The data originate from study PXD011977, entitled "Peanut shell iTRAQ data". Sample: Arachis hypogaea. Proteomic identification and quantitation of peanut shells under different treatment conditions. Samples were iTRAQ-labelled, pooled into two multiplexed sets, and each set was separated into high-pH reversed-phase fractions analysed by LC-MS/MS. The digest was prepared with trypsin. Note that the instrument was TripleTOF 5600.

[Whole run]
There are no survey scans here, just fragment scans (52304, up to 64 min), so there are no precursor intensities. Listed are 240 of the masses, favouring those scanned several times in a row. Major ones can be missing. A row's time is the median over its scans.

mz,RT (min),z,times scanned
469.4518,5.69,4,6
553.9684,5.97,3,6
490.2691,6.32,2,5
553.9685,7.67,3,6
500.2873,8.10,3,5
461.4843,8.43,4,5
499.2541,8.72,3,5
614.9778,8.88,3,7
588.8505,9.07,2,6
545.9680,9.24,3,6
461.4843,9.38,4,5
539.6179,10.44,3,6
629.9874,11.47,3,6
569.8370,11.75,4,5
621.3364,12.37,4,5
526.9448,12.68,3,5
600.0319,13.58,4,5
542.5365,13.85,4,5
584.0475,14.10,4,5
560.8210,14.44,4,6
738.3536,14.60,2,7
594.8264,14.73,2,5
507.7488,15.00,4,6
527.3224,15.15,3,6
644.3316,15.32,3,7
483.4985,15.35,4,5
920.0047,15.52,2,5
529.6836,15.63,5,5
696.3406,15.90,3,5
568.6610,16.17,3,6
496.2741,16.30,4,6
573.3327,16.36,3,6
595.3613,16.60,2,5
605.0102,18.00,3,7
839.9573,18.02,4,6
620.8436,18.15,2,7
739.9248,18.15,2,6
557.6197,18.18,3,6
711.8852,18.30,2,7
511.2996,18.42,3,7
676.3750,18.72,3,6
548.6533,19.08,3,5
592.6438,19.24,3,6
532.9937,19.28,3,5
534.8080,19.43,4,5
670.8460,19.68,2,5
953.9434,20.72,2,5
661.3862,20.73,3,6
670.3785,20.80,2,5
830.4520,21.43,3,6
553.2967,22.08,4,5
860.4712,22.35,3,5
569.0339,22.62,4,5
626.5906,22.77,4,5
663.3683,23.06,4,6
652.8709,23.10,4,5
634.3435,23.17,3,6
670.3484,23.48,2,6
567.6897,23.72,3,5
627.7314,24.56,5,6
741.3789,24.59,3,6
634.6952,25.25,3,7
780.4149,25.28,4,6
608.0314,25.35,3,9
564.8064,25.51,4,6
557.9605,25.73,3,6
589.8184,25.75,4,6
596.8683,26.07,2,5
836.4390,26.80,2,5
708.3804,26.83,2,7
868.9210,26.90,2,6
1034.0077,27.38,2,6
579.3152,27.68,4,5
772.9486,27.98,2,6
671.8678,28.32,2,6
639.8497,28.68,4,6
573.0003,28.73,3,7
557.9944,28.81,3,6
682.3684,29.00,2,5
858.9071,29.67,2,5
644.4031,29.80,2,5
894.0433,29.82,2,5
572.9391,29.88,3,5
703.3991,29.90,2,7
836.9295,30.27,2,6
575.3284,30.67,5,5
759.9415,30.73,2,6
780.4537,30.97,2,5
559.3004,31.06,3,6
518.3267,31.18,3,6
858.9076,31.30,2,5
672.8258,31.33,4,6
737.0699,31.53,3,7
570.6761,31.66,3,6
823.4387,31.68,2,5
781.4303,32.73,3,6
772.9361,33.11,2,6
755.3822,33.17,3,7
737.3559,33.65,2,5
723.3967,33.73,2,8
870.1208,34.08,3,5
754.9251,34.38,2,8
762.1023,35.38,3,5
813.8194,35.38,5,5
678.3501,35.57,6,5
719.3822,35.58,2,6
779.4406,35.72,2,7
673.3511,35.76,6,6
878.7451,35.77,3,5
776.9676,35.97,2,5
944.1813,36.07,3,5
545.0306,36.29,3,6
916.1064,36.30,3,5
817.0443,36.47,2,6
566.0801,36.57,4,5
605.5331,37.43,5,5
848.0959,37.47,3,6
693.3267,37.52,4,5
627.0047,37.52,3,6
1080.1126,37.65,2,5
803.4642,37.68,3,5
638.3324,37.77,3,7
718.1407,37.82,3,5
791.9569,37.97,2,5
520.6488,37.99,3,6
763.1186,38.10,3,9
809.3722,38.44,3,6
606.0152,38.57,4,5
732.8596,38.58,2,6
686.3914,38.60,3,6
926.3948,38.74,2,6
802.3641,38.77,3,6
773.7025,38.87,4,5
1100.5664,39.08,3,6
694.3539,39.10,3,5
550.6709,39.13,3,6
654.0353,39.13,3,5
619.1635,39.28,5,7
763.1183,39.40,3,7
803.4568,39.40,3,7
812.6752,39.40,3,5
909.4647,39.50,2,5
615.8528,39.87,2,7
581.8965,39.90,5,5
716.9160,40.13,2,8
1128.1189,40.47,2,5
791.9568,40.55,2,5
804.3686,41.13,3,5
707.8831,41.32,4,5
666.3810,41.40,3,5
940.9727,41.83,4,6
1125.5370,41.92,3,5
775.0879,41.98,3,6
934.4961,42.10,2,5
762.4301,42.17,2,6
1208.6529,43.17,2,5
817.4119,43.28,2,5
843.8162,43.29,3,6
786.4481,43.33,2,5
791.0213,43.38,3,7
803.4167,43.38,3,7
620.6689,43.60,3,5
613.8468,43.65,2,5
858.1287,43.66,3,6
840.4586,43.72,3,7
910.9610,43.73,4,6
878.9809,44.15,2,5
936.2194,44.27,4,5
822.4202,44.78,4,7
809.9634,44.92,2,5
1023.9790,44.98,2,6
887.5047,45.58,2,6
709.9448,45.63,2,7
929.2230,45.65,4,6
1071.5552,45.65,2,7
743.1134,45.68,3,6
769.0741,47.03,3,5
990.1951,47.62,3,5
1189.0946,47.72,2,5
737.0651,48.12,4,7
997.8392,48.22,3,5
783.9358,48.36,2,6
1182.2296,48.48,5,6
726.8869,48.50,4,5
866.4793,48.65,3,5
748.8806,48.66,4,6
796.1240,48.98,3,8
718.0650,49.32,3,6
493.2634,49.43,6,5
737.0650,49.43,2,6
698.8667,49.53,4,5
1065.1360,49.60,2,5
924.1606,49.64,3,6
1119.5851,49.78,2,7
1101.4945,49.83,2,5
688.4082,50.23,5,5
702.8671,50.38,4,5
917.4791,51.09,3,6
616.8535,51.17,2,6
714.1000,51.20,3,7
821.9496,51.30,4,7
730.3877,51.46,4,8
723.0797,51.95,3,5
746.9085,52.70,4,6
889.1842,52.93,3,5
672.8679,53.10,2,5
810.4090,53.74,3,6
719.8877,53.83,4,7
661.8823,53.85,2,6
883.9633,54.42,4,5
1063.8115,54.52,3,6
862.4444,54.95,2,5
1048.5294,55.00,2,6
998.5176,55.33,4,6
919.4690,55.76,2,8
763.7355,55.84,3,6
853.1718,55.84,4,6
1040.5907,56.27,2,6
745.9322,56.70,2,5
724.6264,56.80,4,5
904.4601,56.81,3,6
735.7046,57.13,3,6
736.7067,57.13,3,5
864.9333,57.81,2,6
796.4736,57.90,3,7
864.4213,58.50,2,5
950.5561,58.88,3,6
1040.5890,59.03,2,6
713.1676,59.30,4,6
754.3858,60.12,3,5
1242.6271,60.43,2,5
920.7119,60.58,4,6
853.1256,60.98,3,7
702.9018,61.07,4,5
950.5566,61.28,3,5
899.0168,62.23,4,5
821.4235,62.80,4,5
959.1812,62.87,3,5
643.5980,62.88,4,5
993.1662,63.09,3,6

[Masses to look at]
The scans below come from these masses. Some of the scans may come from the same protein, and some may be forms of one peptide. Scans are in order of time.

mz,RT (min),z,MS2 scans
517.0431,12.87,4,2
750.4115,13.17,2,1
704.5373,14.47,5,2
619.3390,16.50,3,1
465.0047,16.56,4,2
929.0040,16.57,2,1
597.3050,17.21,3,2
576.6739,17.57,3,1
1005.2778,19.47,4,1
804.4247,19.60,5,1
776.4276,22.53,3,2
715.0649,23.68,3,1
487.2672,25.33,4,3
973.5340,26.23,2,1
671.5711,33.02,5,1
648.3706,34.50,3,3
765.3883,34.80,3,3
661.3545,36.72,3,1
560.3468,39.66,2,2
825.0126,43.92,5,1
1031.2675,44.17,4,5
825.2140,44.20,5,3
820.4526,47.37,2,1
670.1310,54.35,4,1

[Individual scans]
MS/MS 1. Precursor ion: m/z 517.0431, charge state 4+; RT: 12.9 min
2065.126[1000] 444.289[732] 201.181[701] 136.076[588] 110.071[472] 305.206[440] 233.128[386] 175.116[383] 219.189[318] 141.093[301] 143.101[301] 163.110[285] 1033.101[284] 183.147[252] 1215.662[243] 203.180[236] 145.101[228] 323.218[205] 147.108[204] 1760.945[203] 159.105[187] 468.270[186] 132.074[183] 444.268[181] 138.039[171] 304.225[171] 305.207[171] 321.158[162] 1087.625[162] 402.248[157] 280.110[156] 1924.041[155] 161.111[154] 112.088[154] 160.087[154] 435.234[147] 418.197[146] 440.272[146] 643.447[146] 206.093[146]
Fragment annotation: imm. R-NH3 at 112.09; imm. Y at 136.08; y1 at 175.12; y2-NH3 at 321.16; y3 at 435.23; a3 at 643.45; y6 at 1087.63
Candidates:
#1 [+304.2054]-RPLC[+57.0215]FYGK[+304.2054]PYR (prob. 90%)
Source protein: Tyrosinase copper-binding domain-containing protein (Ahy_A03g010959, A0A445DP80)

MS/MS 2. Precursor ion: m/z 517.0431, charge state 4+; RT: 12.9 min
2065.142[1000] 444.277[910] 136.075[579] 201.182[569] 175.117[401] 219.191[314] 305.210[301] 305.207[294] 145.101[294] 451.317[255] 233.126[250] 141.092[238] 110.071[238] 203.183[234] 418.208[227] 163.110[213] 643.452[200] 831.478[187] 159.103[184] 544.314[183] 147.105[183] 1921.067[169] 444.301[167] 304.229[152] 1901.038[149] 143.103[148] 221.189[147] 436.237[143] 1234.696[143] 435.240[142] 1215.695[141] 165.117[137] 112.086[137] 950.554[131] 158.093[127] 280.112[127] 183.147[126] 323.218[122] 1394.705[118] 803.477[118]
Fragment annotation: imm. R-NH3 at 112.09; imm. Y at 136.08; y1-NH3 at 158.09; y1 at 175.12; cleaved tag at 305.21; y3-NH3 at 418.21; y3 at 435.24; y6 2+ at 544.31; a3 at 643.45; b4 at 831.48; y7 at 1234.70; y8 at 1394.71
Candidates:
#1 [+304.2054]-RPLC[+57.0215]FYGK[+304.2054]PYR (prob. 99%)
Source protein: Tyrosinase copper-binding domain-containing protein (Ahy_A03g010959, A0A445DP80)

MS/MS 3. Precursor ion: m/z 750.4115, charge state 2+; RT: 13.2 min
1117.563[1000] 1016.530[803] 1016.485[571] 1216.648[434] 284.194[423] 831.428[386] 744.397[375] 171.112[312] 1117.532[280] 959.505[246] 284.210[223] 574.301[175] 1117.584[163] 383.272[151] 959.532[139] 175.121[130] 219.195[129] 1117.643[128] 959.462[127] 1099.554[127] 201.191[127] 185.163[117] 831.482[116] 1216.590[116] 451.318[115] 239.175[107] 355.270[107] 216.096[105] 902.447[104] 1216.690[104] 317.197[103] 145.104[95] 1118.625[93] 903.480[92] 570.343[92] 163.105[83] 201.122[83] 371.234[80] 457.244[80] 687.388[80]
Fragment annotation: b2 at 171.11; y1 at 175.12; b3 at 284.19; y3 at 317.20; IVTG internal at 371.23; b4 at 383.27; y6 at 574.30; y7 at 687.39; y8 at 744.40; y9 at 831.43; y11 at 959.51; y12 at 1016.53; y13-H2O at 1099.55; y13 at 1117.56; y14 at 1216.65
Candidates:
#1 VAIVTGGASGIGAEAAR (prob. 99%)
Source protein: Chorismate synthase (Ahy_B06g080762, A0A444YJ24)

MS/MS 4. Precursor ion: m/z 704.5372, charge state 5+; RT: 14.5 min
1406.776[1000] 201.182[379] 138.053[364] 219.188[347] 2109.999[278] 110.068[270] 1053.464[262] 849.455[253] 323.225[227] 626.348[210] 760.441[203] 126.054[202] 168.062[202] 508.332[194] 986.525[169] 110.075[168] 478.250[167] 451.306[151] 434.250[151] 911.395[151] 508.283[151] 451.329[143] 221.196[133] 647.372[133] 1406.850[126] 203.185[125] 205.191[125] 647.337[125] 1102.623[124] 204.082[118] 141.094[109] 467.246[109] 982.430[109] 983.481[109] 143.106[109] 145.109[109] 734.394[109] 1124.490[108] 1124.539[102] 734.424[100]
Fragment annotation: b1 at 434.25; y2 at 508.33
Candidates:
#1 [+304.2054]-ETSIM[+15.9949]QDFTDNDSELSNGGSLVDSFGK[+304.2054] via the M+1 peak (prob. 15%)
#2 [+304.2054]-ETSIM[+15.9949]QDFTDNDSELSN[+0.9840]GGSLVDSFGK[+304.2054] (prob. 10%)
#3 [+304.2054]-M[+15.9949]ASAMVEDTNLEDDQLANMTTDDVVRASR (prob. 10%)
#4 something else (prob. 65%)
Source protein: MATH domain-containing protein (Ahy_A08g040921, A0A445C128), if the peptide is right

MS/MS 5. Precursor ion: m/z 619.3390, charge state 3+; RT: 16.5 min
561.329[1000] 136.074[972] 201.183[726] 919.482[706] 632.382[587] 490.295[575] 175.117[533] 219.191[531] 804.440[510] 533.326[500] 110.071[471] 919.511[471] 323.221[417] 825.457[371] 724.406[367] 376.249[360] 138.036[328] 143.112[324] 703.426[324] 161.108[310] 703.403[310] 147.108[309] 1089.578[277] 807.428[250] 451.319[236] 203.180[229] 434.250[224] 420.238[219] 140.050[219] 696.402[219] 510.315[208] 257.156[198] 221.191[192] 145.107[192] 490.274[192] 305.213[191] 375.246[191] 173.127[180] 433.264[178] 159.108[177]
Fragment annotation: imm. Y at 136.07; y1 at 175.12; y2-NH3 at 257.16; cleaved tag at 305.21; b1 at 376.25; b2 at 433.26; b3 at 490.30; b4 at 561.33; y6 at 632.38; a5 at 696.40; y7 at 703.40; b5 at 724.41; b6-H2O at 807.43; b6 at 825.46
Candidates:
#1 [+304.2054]-AGGAYTLNTASAVTVR (prob. 99%)
Source protein: 60S ribosomal protein L37a (Ahy_B09g095323, A0A444XEA3)

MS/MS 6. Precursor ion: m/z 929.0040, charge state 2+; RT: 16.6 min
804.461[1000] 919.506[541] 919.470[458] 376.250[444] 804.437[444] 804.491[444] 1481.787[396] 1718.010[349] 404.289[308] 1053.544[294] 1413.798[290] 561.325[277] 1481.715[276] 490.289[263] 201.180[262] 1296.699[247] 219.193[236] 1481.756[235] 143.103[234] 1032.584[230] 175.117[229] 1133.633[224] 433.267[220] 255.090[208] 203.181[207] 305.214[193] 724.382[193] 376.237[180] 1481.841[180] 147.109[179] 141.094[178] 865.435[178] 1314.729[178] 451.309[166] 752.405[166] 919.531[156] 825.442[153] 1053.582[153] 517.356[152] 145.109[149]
Compared with scan 5, the neutral mass is about 1.00 Da heavier. Shared peaks include that scan's b1, b2, b3, b4, b6 and y1.
Fragment annotation: y1 at 175.12; cleaved tag at 305.21; b1 at 376.25; b2 at 433.27; b3 at 490.29; b4 at 561.33; b5 at 724.38; y8 at 804.46; b6 at 825.44; y9 at 919.47; y10 at 1032.58; b8 at 1053.54; y11 at 1133.63; y12 at 1296.70; y15 at 1481.76
Candidates:
#1 [+304.2054]-AGGAYTLN[+0.9840]TASAVTVR (prob. 99%)
Source protein: 60S ribosomal protein L37a (Ahy_B09g095323, A0A444XEA3)

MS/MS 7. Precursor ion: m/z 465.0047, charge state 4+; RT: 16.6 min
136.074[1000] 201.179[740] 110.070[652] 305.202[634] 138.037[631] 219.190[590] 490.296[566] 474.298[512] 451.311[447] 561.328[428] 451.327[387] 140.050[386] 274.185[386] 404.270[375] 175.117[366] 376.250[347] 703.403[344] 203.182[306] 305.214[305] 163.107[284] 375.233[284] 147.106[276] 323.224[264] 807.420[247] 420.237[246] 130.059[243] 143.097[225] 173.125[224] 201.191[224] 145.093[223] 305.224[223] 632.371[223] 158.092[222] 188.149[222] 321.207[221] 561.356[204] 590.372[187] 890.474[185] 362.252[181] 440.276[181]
Same neutral mass as scan 6, in a different charge state and at about the same time. The peaks in common include that scan's b1, b3, b4 and y1.
Fragment annotation: imm. Y at 136.07; y1-NH3 at 158.09; y1 at 175.12; y2 at 274.19; y3 at 375.23; b1 at 376.25; y4 at 474.30; b3 at 490.30; b4 at 561.33; y6 at 632.37; y7 at 703.40; b6-H2O at 807.42
Candidates:
#1 [+304.2054]-AGGAYTLN[+0.9840]TASAVTVR (prob. 80%)
#2 [+304.2054]-AGGAYTLNTASAVTVR via the M+1 peak (prob. 10%)
Source protein: 60S ribosomal protein L37a (Ahy_B09g095323, A0A444XEA3)

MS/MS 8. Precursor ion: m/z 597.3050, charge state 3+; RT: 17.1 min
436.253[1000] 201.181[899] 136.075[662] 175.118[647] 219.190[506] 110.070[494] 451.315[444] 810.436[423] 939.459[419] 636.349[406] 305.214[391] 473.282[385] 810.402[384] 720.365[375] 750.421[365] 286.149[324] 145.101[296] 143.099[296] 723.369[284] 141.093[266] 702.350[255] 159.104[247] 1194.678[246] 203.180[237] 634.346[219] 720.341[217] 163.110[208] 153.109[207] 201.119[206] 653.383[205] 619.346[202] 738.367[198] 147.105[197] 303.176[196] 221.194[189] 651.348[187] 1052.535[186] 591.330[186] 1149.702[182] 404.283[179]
Fragment annotation: imm. Y at 136.08; y1 at 175.12; y2-NH3 at 286.15; y2 at 303.18; cleaved tag at 305.21; b1 at 436.25; y4 at 473.28; y5 at 636.35; b3 at 651.35; b4-H2O at 720.37; y6 at 723.37; b4 at 738.37; y7 at 810.40; y8 at 939.46; y9 at 1052.54
Candidates:
#1 [+304.2054]-MQSSLESSYGIQR (prob. 99%)
Source protein: PB1-like domain-containing protein (Ahy_A08g040669, A0A445BZZ4)

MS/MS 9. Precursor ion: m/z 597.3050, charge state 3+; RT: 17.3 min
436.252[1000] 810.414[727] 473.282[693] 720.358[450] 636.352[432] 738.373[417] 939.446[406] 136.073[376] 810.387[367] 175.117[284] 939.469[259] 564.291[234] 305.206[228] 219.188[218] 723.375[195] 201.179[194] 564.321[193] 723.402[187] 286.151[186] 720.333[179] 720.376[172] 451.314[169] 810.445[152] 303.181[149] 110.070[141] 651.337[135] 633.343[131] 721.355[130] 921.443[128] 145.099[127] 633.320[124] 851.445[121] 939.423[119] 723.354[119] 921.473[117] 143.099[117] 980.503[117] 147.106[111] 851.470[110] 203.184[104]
The same precursor as scan 8 and at about the same time. Recurring here: that scan's b4, y1, y2, y4, y5, y6, y7 and y8.
Fragment annotation: imm. Y at 136.07; y1 at 175.12; y2-NH3 at 286.15; y2 at 303.18; b1 at 436.25; y4 at 473.28; b2 at 564.32; b3-H2O at 633.34; y5 at 636.35; b3 at 651.34; b4-H2O at 720.36; b4-NH3 at 721.36; y6 at 723.38; b4 at 738.37; y7 at 810.41; b5 at 851.47; y8-H2O at 921.44; y8 at 939.45; b6 at 980.50
Candidates:
#1 [+304.2054]-MQSSLESSYGIQR (prob. 99%)
Source protein: PB1-like domain-containing protein (Ahy_A08g040669, A0A445BZZ4)

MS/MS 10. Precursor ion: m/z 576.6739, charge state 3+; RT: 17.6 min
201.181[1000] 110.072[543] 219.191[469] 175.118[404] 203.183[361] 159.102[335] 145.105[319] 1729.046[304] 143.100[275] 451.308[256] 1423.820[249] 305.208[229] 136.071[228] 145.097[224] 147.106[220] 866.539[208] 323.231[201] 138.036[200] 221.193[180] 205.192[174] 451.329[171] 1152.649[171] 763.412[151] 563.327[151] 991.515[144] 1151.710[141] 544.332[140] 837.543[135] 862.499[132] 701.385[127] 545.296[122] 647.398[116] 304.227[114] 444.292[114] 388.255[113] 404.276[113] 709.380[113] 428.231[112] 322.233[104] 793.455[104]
Fragment annotation: y1 at 175.12; y4 at 563.33; y6 at 763.41; y8 at 991.52
Candidates:
#1 [+304.2054]-K[+304.2054]EVAEFIQR (prob. 90%)
Source protein: Aminotransferase class I/classII large domain-containing protein (Ahy_A05g025185, A0A444Z767)

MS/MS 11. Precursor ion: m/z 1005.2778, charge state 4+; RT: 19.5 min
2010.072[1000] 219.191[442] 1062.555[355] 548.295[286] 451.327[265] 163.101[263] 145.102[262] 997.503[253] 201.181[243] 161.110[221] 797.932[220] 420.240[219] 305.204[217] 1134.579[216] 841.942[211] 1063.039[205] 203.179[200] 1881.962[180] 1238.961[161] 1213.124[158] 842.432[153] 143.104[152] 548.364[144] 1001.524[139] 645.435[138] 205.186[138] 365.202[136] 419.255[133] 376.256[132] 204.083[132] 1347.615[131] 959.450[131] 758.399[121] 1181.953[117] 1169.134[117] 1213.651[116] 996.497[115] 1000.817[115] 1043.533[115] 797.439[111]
Fragment annotation: b1 at 376.26; y1 at 451.33; b3 at 548.30; b11 2+ at 797.44; y12 2+ at 841.94; b17 2+ at 1062.56; y7 at 1134.58; y20 2+ at 1213.12; b15 at 1881.96
Candidates:
#1 [+304.2054]-AGDK[+304.2054]PLSGSGN[+0.9840]GSGSIELVPHNTVHSWTGDK[+304.2054] (prob. 85%)
#2 something else (prob. 15%)
Source protein: Tyrosinase copper-binding domain-containing protein (Ahy_A03g010959, A0A445DP80)

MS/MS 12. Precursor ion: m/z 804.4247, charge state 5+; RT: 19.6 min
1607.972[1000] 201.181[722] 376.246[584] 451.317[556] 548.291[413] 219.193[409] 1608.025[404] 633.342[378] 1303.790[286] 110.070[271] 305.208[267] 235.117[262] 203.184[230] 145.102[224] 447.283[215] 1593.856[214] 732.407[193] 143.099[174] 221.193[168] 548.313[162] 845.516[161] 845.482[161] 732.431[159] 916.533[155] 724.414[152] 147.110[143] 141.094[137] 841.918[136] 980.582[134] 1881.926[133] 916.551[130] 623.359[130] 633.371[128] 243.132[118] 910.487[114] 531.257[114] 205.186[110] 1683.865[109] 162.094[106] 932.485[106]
The same neutral mass as scan 11, at another charge and at about the same time. Recurring here: scan 11's b1, b3, b15 and y1.
Fragment annotation: imm. H at 110.07; cleaved tag at 305.21; b1 at 376.25; y1 at 451.32; b3 at 548.29; y3 at 623.36; y4 at 724.41; y12 2+ at 841.92; y5 at 910.49; b15-H2O 2+ at 932.49; b4 at 980.58; b11 at 1593.86; b15 at 1881.93
Candidates:
#1 [+304.2054]-AGDK[+304.2054]PLSGSGN[+0.9840]GSGSIELVPHNTVHSWTGDK[+304.2054] (prob. 80%)
#2 something else (prob. 20%)
Source protein: Tyrosinase copper-binding domain-containing protein (Ahy_A03g010959, A0A445DP80), if the peptide is right

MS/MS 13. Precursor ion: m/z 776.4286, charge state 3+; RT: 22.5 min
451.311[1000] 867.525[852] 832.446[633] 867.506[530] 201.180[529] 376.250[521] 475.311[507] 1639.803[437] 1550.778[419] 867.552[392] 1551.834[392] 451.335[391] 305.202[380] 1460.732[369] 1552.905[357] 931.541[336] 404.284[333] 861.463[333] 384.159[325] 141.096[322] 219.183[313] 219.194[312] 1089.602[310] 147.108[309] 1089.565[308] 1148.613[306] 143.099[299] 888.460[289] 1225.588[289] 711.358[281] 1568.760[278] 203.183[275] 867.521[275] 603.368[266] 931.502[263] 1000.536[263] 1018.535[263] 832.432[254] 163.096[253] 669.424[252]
Fragment annotation: b1 at 376.25; y1 at 451.31; b2 at 475.31; b3 at 603.37; y3 at 669.42; b5 at 832.45; y5 at 867.53; b6 at 931.50; b7-H2O at 1000.54; b7 at 1018.54; b8 at 1089.60; b12 at 1460.73
Candidates:
#1 [+304.2054]-AVQNDVSAVSNAPTAFK[+304.2054] (prob. 99%)
Source protein: Enhancer of mRNA-decapping protein 4 WD40 repeat region domain-containing protein (Ahy_A04g021050, A0A445DJA4)

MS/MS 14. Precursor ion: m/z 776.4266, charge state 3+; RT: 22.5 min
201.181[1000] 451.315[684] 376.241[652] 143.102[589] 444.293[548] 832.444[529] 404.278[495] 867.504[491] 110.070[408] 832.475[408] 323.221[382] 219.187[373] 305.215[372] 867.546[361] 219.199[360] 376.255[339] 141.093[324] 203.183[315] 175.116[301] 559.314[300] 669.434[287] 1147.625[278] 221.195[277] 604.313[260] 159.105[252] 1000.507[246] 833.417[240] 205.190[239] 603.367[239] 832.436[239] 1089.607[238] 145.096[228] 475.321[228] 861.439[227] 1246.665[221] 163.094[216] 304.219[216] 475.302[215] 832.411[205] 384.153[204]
The same precursor as scan 13 and at about the same time. Recurring here: that scan's b1, b2, b3, b5, y1 and y3.
Fragment annotation: cleaved tag at 305.22; b1 at 376.26; y1 at 451.32; b2 at 475.32; b3 at 603.37; y3 at 669.43; b5 at 832.44
Candidates:
#1 [+304.2054]-AVQNDVSAVSNAPTAFK[+304.2054] (prob. 90%)
Source protein: Enhancer of mRNA-decapping protein 4 WD40 repeat region domain-containing protein (Ahy_A04g021050, A0A445DJA4)

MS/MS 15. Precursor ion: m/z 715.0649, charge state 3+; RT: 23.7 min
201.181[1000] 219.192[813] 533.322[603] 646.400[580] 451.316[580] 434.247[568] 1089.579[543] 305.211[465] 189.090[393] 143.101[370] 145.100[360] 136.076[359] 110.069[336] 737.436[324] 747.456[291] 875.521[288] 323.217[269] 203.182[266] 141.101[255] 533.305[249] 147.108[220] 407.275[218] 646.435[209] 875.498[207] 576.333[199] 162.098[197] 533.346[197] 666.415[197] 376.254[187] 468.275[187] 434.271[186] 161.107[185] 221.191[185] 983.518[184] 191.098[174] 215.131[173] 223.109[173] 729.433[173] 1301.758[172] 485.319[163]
Fragment annotation: cleaved tag at 305.21; b1 at 434.25; y1 at 451.32; b2 at 533.32; b3 at 646.40; y3 at 666.42; b4-H2O at 729.43; y4 at 737.44; b4 at 747.46; b5 at 875.52; y6 at 983.52
Candidates:
#1 [+304.2054]-EVITQITAN[+0.9840]MATNK[+304.2054] (prob. 85%)
#2 something else (prob. 15%)
Source protein: Alpha-mannosidase (Ahy_B01g051388, A0A445ALP7)

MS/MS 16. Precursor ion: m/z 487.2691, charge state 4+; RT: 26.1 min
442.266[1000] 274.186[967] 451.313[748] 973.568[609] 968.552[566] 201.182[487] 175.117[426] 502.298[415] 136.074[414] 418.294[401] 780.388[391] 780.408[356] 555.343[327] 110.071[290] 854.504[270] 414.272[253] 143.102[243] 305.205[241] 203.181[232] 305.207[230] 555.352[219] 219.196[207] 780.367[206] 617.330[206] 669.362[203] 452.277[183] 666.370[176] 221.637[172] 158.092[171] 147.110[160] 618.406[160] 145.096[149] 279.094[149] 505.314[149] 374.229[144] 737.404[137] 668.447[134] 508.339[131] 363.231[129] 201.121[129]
Fragment annotation: imm. H at 110.07; imm. Y at 136.07; y1-NH3 at 158.09; y1 at 175.12; b1 2+ at 221.64; y2 at 274.19; b4 2+ at 363.23; a1 at 414.27; b1 at 442.27; y4 at 502.30; b2 at 555.35; y5 at 617.33; b3 at 668.45; y6 at 780.39; b5 at 854.50; b6 at 968.55
Candidates:
#1 [+304.2054]-HLIGENVVYDIDVR (prob. 99%)
Source protein: Enhancer of mRNA-decapping protein 4 WD40 repeat region domain-containing protein (Ahy_A04g021050, A0A445DJA4)

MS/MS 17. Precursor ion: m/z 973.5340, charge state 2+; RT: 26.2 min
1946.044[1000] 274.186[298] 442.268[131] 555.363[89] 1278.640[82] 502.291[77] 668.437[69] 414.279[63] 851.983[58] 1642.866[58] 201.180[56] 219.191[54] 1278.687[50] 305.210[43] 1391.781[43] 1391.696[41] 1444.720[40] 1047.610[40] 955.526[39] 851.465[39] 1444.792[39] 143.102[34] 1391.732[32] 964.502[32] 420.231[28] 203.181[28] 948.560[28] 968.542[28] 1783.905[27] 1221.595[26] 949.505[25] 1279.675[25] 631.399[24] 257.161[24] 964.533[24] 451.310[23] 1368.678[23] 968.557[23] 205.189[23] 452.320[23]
Same neutral mass as scan 16, at another charge and at about the same time. Shared peaks include that scan's b1, b2, b3, b6, y2 and y4.
Fragment annotation: y2-NH3 at 257.16; y2 at 274.19; cleaved tag at 305.21; a1 at 414.28; b1 at 442.27; y4 at 502.29; b2 at 555.36; b3 at 668.44; precursor-H2O 2+ at 964.53; b6 at 968.54; y10 at 1221.60; y11 at 1278.64; y12 at 1391.73; b10 at 1444.79; precursor at 1946.04
Candidates:
#1 [+304.2054]-HLIGENVVYDIDVR (prob. 99%)
Source protein: Enhancer of mRNA-decapping protein 4 WD40 repeat region domain-containing protein (Ahy_A04g021050, A0A445DJA4)

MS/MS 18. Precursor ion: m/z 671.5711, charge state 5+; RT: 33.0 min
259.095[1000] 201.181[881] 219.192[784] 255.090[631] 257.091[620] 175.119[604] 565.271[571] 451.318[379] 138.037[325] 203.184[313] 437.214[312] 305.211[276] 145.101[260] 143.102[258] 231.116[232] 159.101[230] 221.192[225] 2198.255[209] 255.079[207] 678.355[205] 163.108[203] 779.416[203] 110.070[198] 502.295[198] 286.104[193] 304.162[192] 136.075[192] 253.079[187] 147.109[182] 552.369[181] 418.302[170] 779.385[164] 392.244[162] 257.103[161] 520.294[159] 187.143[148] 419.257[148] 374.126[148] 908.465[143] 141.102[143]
Fragment annotation: y1 at 175.12; cleaved tag at 305.21; b1 at 392.24; y3 at 437.21; b2-H2O at 502.30; y4 at 565.27; y5 at 678.36; y7-H2O at 908.47
Candidates:
#1 [+304.2054]-SQLEK[+304.2054]DEK[+304.2054]EESLVFTLQFDR (prob. 90%)
Source protein: Tyrosinase copper-binding domain-containing protein (Ahy_A03g010959, A0A445DP80)

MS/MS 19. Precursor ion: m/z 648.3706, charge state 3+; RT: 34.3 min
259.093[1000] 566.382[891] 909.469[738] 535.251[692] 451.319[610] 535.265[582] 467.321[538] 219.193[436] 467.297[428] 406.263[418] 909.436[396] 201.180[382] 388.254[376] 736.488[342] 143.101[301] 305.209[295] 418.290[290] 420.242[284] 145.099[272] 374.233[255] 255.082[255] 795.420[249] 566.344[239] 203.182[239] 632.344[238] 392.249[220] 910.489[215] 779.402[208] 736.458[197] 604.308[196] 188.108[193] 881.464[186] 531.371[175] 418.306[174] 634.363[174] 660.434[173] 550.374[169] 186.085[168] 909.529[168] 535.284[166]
Fragment annotation: b1 at 418.29; y1 at 451.32; b3 at 634.36
Candidates:
#1 [+304.2054]-LSESEATSNRLK[+304.2054] (prob. 90%)
Source protein: MATH domain-containing protein (Ahy_A08g040921, A0A445C128)

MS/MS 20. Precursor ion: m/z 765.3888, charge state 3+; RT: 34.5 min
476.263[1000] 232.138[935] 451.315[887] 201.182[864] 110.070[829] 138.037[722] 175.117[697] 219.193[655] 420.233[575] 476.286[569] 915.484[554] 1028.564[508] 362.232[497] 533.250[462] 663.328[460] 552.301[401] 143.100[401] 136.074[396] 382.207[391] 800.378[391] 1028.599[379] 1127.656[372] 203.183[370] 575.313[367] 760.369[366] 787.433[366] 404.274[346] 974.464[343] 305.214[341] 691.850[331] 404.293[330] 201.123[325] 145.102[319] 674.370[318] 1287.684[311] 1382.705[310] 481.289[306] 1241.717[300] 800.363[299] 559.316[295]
Fragment annotation: imm. H at 110.07; y1 at 175.12; y2 at 232.14; b1 at 420.23; y4 at 533.25; y12 2+ at 691.85; y6 at 760.37; y8 at 974.46; y12 at 1382.71
Candidates:
#1 [+304.2054]-N[+0.9840]QNHLPPTLVDLNWN[+0.9840]GR (prob. 40%)
#2 something else (prob. 60%)
Source protein: Tyrosinase copper-binding domain-containing protein (Ahy_A03g010959, A0A445DP80), if the peptide is right

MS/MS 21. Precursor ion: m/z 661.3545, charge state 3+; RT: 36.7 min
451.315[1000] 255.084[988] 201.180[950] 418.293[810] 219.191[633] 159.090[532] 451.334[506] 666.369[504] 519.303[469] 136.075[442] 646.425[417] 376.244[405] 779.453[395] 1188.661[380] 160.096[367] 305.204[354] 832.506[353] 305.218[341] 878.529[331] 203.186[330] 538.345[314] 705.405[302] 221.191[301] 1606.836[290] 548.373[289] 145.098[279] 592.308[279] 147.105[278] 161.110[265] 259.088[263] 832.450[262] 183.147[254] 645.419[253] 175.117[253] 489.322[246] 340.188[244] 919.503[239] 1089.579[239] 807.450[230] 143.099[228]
Fragment annotation: y1 at 175.12; b2 at 519.30; b3 at 666.37; b4 at 779.45
Candidates:
#1 [+304.2054]-VDFIVVDSQTLDGNR (prob. 90%)
Source protein: Calcineurin-like phosphoesterase domain-containing protein (Ahy_A02g009610, A0A445EHJ3)

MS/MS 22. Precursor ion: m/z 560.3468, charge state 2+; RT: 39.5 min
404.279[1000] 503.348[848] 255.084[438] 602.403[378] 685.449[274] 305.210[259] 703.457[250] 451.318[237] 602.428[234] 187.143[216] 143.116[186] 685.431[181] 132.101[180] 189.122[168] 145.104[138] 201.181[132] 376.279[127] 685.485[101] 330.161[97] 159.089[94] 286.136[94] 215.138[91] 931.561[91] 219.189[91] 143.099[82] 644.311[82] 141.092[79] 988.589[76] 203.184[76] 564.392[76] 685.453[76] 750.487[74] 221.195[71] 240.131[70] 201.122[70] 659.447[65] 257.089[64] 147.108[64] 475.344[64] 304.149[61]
Fragment annotation: y1 at 132.10; TL-CO internal at 187.14; y2 at 189.12; VT internal at 201.12; TL internal at 215.14; y3-H2O at 286.14; y3 at 304.15; cleaved tag at 305.21; TLN[+0.9840] internal at 330.16; a1 at 376.28; b1 at 404.28; a2 at 475.34; b2 at 503.35; b3 at 602.43; b4-H2O at 685.45; b4 at 703.46; b6 at 931.56; b7 at 988.59
Candidates:
#1 [+304.2054]-VVVTLN[+0.9840]GI (prob. 99%)
Source protein: Secondary thiamine-phosphate synthase enzyme (Ahy_A04g020494, A0A445DHT8)

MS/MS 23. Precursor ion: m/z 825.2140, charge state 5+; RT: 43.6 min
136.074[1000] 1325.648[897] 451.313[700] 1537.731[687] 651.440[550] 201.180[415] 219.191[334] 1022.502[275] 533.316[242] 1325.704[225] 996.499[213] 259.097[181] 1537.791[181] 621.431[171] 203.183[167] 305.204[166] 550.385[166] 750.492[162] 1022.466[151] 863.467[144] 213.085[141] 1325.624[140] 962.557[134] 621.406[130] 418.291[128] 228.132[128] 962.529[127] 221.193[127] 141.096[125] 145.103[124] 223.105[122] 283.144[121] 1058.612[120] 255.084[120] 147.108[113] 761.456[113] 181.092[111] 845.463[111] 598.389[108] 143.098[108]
Fragment annotation: imm. Y at 136.07; DP internal at 213.09; NL internal at 228.13; y1 at 451.31; y2 at 550.39; y3 at 651.44; y4 at 750.49; b5-H2O at 863.47; b6 at 996.50; b9 at 1325.65; b11 at 1537.73
Candidates:
#1 [+304.2054]-SFGREDITDPDYQNASYVFYDENLNLVTVK[+304.2054] via the M+1 peak (prob. 30%)
#2 [+304.2054]-SFGREDITDPDYQN[+0.9840]ASYVFYDENLNLVTVK[+304.2054] (prob. 10%)
#3 [+304.2054]-SFGREDITDPDYQNASYVFYDEN[+0.9840]LNLVTVK[+304.2054] (prob. 10%)
#4 [+304.2054]-SFGREDITDPDYQNASYVFYDENLN[+0.9840]LVTVK[+304.2054] (prob. 5%)
#5 something else (prob. 45%)
Source protein: Tyrosinase copper-binding domain-containing protein (Ahy_A03g010959, A0A445DP80), if the peptide is right

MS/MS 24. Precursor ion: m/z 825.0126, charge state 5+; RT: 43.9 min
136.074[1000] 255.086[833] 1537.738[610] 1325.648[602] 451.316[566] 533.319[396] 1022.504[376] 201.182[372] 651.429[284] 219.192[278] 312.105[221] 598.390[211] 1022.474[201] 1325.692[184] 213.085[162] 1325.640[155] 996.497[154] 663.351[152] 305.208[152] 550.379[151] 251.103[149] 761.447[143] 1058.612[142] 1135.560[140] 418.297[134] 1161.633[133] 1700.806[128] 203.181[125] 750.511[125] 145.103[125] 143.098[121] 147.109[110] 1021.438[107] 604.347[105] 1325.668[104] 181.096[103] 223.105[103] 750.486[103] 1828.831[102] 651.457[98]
Fragment annotation: imm. Y at 136.07; y1 at 451.32; y2 at 550.38; y3 at 651.43; y4 at 750.51; b6 at 996.50; b9 at 1325.67; b11 at 1537.74; b12 at 1700.81; b13 at 1828.83
Candidates:
#1 [+304.2054]-SFGREDITDPDYQNASYVFYDENLNLVTVK[+304.2054] (prob. 90%)
Source protein: Tyrosinase copper-binding domain-containing protein (Ahy_A03g010959, A0A445DP80)

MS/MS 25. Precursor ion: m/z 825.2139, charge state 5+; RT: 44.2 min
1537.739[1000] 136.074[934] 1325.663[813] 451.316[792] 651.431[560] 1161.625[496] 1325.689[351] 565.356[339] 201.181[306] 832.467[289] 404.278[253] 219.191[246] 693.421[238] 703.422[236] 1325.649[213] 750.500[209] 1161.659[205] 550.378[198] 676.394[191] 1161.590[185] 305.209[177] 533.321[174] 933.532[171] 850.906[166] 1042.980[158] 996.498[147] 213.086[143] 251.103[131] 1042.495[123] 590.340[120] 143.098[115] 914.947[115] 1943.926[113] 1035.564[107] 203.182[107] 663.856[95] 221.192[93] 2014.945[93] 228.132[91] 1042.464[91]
Fragment annotation: imm. Y at 136.07; DP internal at 213.09; NL internal at 228.13; SY internal at 251.10; cleaved tag at 305.21; y1 at 451.32; y2 at 550.38; y3 at 651.43; y4 at 750.50; b12 2+ at 850.91; b13 2+ at 914.95; b6 at 996.50; b16-NH3 2+ at 1042.46; b9 at 1325.66; b11 at 1537.74
Candidates:
#1 [+304.2054]-SFGREDITDPDYQNASYVFYDENLNLVTVK[+304.2054] via the M+1 peak (prob. 30%)
#2 [+304.2054]-SFGREDITDPDYQN[+0.9840]ASYVFYDENLNLVTVK[+304.2054] (prob. 25%)
#3 [+304.2054]-SFGREDITDPDYQNASYVFYDEN[+0.9840]LNLVTVK[+304.2054] (prob. 15%)
#4 [+304.2054]-SFGREDITDPDYQNASYVFYDENLN[+0.9840]LVTVK[+304.2054] (prob. 10%)
#5 something else (prob. 20%)
Source protein: Tyrosinase copper-binding domain-containing protein (Ahy_A03g010959, A0A445DP80)

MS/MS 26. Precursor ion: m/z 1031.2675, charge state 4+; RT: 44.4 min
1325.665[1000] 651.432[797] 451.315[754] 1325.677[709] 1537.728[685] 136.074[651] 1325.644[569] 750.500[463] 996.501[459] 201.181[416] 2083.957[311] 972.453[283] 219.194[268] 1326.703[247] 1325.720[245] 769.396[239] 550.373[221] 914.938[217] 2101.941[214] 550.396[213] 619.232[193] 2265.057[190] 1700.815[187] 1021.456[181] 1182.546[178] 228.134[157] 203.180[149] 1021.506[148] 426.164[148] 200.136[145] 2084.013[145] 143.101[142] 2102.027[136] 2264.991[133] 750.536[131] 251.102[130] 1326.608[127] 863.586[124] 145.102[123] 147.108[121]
Compared with scan 24, the neutral mass is about 1.01 Da heavier. The peaks in common include that scan's b6, b9, b11, b12, y1, y3 and y4.
Fragment annotation: imm. Y at 136.07; NL internal at 228.13; SY internal at 251.10; FYD internal at 426.16; y1 at 451.32; y2 at 550.40; PDYQN[+0.9840] internal at 619.23; y3 at 651.43; y4 at 750.50; y5 at 863.59; b13 2+ at 914.94; b14 2+ at 972.45; b6 at 996.50; b18 2+ at 1182.55; b9 at 1325.67; b11 at 1537.73; b12 at 1700.82; b16-H2O at 2083.96; b16 at 2101.94; b17 at 2265.06
Candidates:
#1 [+304.2054]-SFGREDITDPDYQN[+0.9840]ASYVFYDENLNLVTVK[+304.2054] (prob. 85%)
#2 something else (prob. 15%)
Source protein: Tyrosinase copper-binding domain-containing protein (Ahy_A03g010959, A0A445DP80)

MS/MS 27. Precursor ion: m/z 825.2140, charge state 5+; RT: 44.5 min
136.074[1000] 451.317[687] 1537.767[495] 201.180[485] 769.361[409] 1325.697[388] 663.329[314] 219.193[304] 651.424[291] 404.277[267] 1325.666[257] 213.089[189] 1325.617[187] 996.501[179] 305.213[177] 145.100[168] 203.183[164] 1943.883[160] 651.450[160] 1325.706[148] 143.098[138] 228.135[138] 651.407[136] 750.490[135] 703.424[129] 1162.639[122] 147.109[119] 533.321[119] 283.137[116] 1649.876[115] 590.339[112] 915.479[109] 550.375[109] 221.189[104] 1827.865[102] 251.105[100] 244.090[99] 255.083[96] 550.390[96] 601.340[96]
Fragment annotation: imm. Y at 136.07; NL internal at 228.14; QN[+0.9840] internal at 244.09; cleaved tag at 305.21; y1 at 451.32; y2 at 550.39; y3 at 651.42; b9 2+ at 663.33; y4 at 750.49; b11 2+ at 769.36; b6 at 996.50; b9 at 1325.67; b11 at 1537.77; b29-NH3 2+ at 1827.87; b14 at 1943.88
Candidates:
#1 [+304.2054]-SFGREDITDPDYQN[+0.9840]ASYVFYDENLNLVTVK[+304.2054] (prob. 35%)
#2 [+304.2054]-SFGREDITDPDYQNASYVFYDENLNLVTVK[+304.2054] via the M+1 peak (prob. 25%)
#3 [+304.2054]-SFGREDITDPDYQ[+0.9840]NASYVFYDENLNLVTVK[+304.2054] (prob. 10%)
#4 [+304.2054]-SFGREDITDPDYQNASYVFYDEN[+0.9840]LNLVTVK[+304.2054] (prob. 10%)
#5 something else (prob. 20%)
Source protein: Tyrosinase copper-binding domain-containing protein (Ahy_A03g010959, A0A445DP80)

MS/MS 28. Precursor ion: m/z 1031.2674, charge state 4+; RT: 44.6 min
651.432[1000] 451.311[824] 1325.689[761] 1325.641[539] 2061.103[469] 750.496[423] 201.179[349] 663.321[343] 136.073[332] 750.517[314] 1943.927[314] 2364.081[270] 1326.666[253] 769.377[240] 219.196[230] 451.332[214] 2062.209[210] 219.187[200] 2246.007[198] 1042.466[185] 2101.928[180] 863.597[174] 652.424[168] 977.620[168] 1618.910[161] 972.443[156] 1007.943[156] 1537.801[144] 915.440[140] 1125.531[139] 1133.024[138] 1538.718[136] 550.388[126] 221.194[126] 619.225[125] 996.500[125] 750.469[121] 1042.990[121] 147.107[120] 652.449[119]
Fragment annotation: imm. Y at 136.07; y1 at 451.31; y2 at 550.39; y3 at 651.43; b9 2+ at 663.32; y4 at 750.50; b11 2+ at 769.38; y5 at 863.60; b13 2+ at 915.44; b14 2+ at 972.44; y6 at 977.62; b6 at 996.50; b16-H2O 2+ at 1042.47; b16-NH3 2+ at 1042.99; b17 2+ at 1133.02; b9 at 1325.64; b14 at 1943.93; b16 at 2101.93; b18 at 2364.08
Candidates:
#1 [+304.2054]-SFGREDITDPDYQ[+0.9840]NASYVFYDENLNLVTVK[+304.2054] (prob. 40%)
#2 [+304.2054]-SFGREDITDPDYQN[+0.9840]ASYVFYDENLNLVTVK[+304.2054] (prob. 40%)
#3 something else (prob. 20%)
Source protein: Tyrosinase copper-binding domain-containing protein (Ahy_A03g010959, A0A445DP80)

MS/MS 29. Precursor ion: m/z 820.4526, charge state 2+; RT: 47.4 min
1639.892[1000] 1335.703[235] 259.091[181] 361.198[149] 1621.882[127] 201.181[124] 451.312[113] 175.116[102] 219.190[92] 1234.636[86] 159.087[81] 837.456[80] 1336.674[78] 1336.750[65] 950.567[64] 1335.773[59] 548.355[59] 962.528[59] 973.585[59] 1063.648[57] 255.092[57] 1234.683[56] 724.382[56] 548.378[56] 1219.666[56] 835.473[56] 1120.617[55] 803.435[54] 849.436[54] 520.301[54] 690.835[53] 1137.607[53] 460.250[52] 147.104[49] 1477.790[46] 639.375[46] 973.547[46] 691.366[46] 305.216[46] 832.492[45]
Fragment annotation: y1 at 175.12; y2 at 361.20; b2 at 520.30; a3 at 639.38; b4 at 724.38; y6 at 803.44; b6 at 950.57; y8 at 973.55; b7 at 1063.65; y9 at 1120.62; y10 at 1234.64
Candidates:
#1 [+304.2054]-TNFGLLLSEWR (prob. 99%)
Source protein: GH18 domain-containing protein (Ahy_B01g055222, A0A445AVN1)

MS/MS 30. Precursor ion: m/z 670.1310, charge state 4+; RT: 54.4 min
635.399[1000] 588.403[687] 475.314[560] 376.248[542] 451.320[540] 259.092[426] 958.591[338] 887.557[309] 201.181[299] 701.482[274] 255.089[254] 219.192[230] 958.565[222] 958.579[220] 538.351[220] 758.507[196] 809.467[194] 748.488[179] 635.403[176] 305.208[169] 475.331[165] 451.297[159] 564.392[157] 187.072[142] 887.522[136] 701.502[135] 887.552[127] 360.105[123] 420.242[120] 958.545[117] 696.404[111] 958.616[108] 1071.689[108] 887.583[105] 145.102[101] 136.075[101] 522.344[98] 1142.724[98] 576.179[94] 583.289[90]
Fragment annotation: GE internal at 187.07; EE internal at 259.09; EDD internal at 360.11; b1 at 376.25; y1 at 451.32; b2 at 475.31; y2 at 538.35; b3 at 588.40; y3 at 635.40; b4 at 701.48; y4 at 748.49; b5 at 758.51; b6 at 887.55; b7 at 958.59; b8 at 1071.69; b9 at 1142.72
Candidates:
#1 [+304.2054]-AVILGEALASEEDDLVLPSK[+304.2054] (prob. 99%)
Source protein: acetate--CoA ligase (Ahy_A06g029363, A0A445CT72)

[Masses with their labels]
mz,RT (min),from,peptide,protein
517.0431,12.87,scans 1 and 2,[+304.2054]-RPLC[+57.0215]FYGK[+304.2054]PYR,Tyrosinase copper-binding domain-containing protein (A0A445DP80)
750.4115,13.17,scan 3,VAIVTGGASGIGAEAAR,Chorismate synthase (A0A444YJ24)
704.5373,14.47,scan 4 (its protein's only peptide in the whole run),[+304.2054]-ETSIM[+15.9949]QDFTDNDSELSNGGSLVDSFGK[+304.2054] via the M+1 peak (only a guess),"MATH domain-containing protein (A0A445C128), if the peptide is right (rests on one peptide)"
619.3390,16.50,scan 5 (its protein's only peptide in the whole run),[+304.2054]-AGGAYTLNTASAVTVR,60S ribosomal protein L37a (A0A444XEA3) (rests on one peptide)
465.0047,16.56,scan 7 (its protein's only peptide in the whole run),[+304.2054]-AGGAYTLN[+0.9840]TASAVTVR (uncertain),60S ribosomal protein L37a (A0A444XEA3) (rests on one peptide)
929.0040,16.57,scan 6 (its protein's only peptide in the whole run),[+304.2054]-AGGAYTLN[+0.9840]TASAVTVR,60S ribosomal protein L37a (A0A444XEA3) (rests on one peptide)
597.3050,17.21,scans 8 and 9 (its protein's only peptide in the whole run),[+304.2054]-MQSSLESSYGIQR,PB1-like domain-containing protein (A0A445BZZ4) (rests on one peptide)
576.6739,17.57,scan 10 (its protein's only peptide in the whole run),[+304.2054]-K[+304.2054]EVAEFIQR,Aminotransferase class I/classII large domain-containing protein (A0A444Z767) (rests on one peptide)
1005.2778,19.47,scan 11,[+304.2054]-AGDK[+304.2054]PLSGSGN[+0.9840]GSGSIELVPHNTVHSWTGDK[+304.2054],Tyrosinase copper-binding domain-containing protein (A0A445DP80)
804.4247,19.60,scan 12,[+304.2054]-AGDK[+304.2054]PLSGSGN[+0.9840]GSGSIELVPHNTVHSWTGDK[+304.2054] (uncertain),"Tyrosinase copper-binding domain-containing protein (A0A445DP80), if the peptide is right"
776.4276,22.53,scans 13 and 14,[+304.2054]-AVQNDVSAVSNAPTAFK[+304.2054],Enhancer of mRNA-decapping protein 4 WD40 repeat region domain-containing protein (A0A445DJA4)
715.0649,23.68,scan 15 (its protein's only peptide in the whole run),[+304.2054]-EVITQITAN[+0.9840]MATNK[+304.2054],Alpha-mannosidase (A0A445ALP7) (rests on one peptide)
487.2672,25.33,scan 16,[+304.2054]-HLIGENVVYDIDVR,Enhancer of mRNA-decapping protein 4 WD40 repeat region domain-containing protein (A0A445DJA4)
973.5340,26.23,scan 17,[+304.2054]-HLIGENVVYDIDVR,Enhancer of mRNA-decapping protein 4 WD40 repeat region domain-containing protein (A0A445DJA4)
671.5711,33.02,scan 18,[+304.2054]-SQLEK[+304.2054]DEK[+304.2054]EESLVFTLQFDR,Tyrosinase copper-binding domain-containing protein (A0A445DP80)
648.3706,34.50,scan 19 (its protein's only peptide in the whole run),[+304.2054]-LSESEATSNRLK[+304.2054],MATH domain-containing protein (A0A445C128) (rests on one peptide)
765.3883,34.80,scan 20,[+304.2054]-N[+0.9840]QNHLPPTLVDLNWN[+0.9840]GR (only a guess),"Tyrosinase copper-binding domain-containing protein (A0A445DP80), if the peptide is right"
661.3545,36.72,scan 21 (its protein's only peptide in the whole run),[+304.2054]-VDFIVVDSQTLDGNR,Calcineurin-like phosphoesterase domain-containing protein (A0A445EHJ3) (rests on one peptide)
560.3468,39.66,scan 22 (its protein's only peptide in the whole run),[+304.2054]-VVVTLN[+0.9840]GI,Secondary thiamine-phosphate synthase enzyme (A0A445DHT8) (rests on one peptide)
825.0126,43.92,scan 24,[+304.2054]-SFGREDITDPDYQNASYVFYDENLNLVTVK[+304.2054],Tyrosinase copper-binding domain-containing protein (A0A445DP80)
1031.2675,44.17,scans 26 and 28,[+304.2054]-SFGREDITDPDYQN[+0.9840]ASYVFYDENLNLVTVK[+304.2054],Tyrosinase copper-binding domain-containing protein (A0A445DP80)
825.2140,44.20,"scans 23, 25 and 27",[+304.2054]-SFGREDITDPDYQN[+0.9840]ASYVFYDENLNLVTVK[+304.2054] (modification uncertain),Tyrosinase copper-binding domain-containing protein (A0A445DP80)
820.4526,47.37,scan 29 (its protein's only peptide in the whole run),[+304.2054]-TNFGLLLSEWR,GH18 domain-containing protein (A0A445AVN1) (rests on one peptide)
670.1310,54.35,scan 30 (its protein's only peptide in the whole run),[+304.2054]-AVILGEALASEEDDLVLPSK[+304.2054],acetate--CoA ligase (A0A445CT72) (rests on one peptide)

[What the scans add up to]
- Scans 1, 2, 11, 18, 24, 25, 26, 27 and 28: 4 peptides of Tyrosinase copper-binding domain-containing protein (Ahy_A03g010959, A0A445DP80). These scans cover residues 289-330, 366-395 and 461-480 of its 573 residues. Scans 12, 20 and 23 may belong here too.
- Scans 13, 14, 16 and 17: 2 peptides of Enhancer of mRNA-decapping protein 4 WD40 repeat region domain-containing protein (Ahy_A04g021050, A0A445DJA4). These scans cover residues 253-266 and 829-845 of its 1461 residues.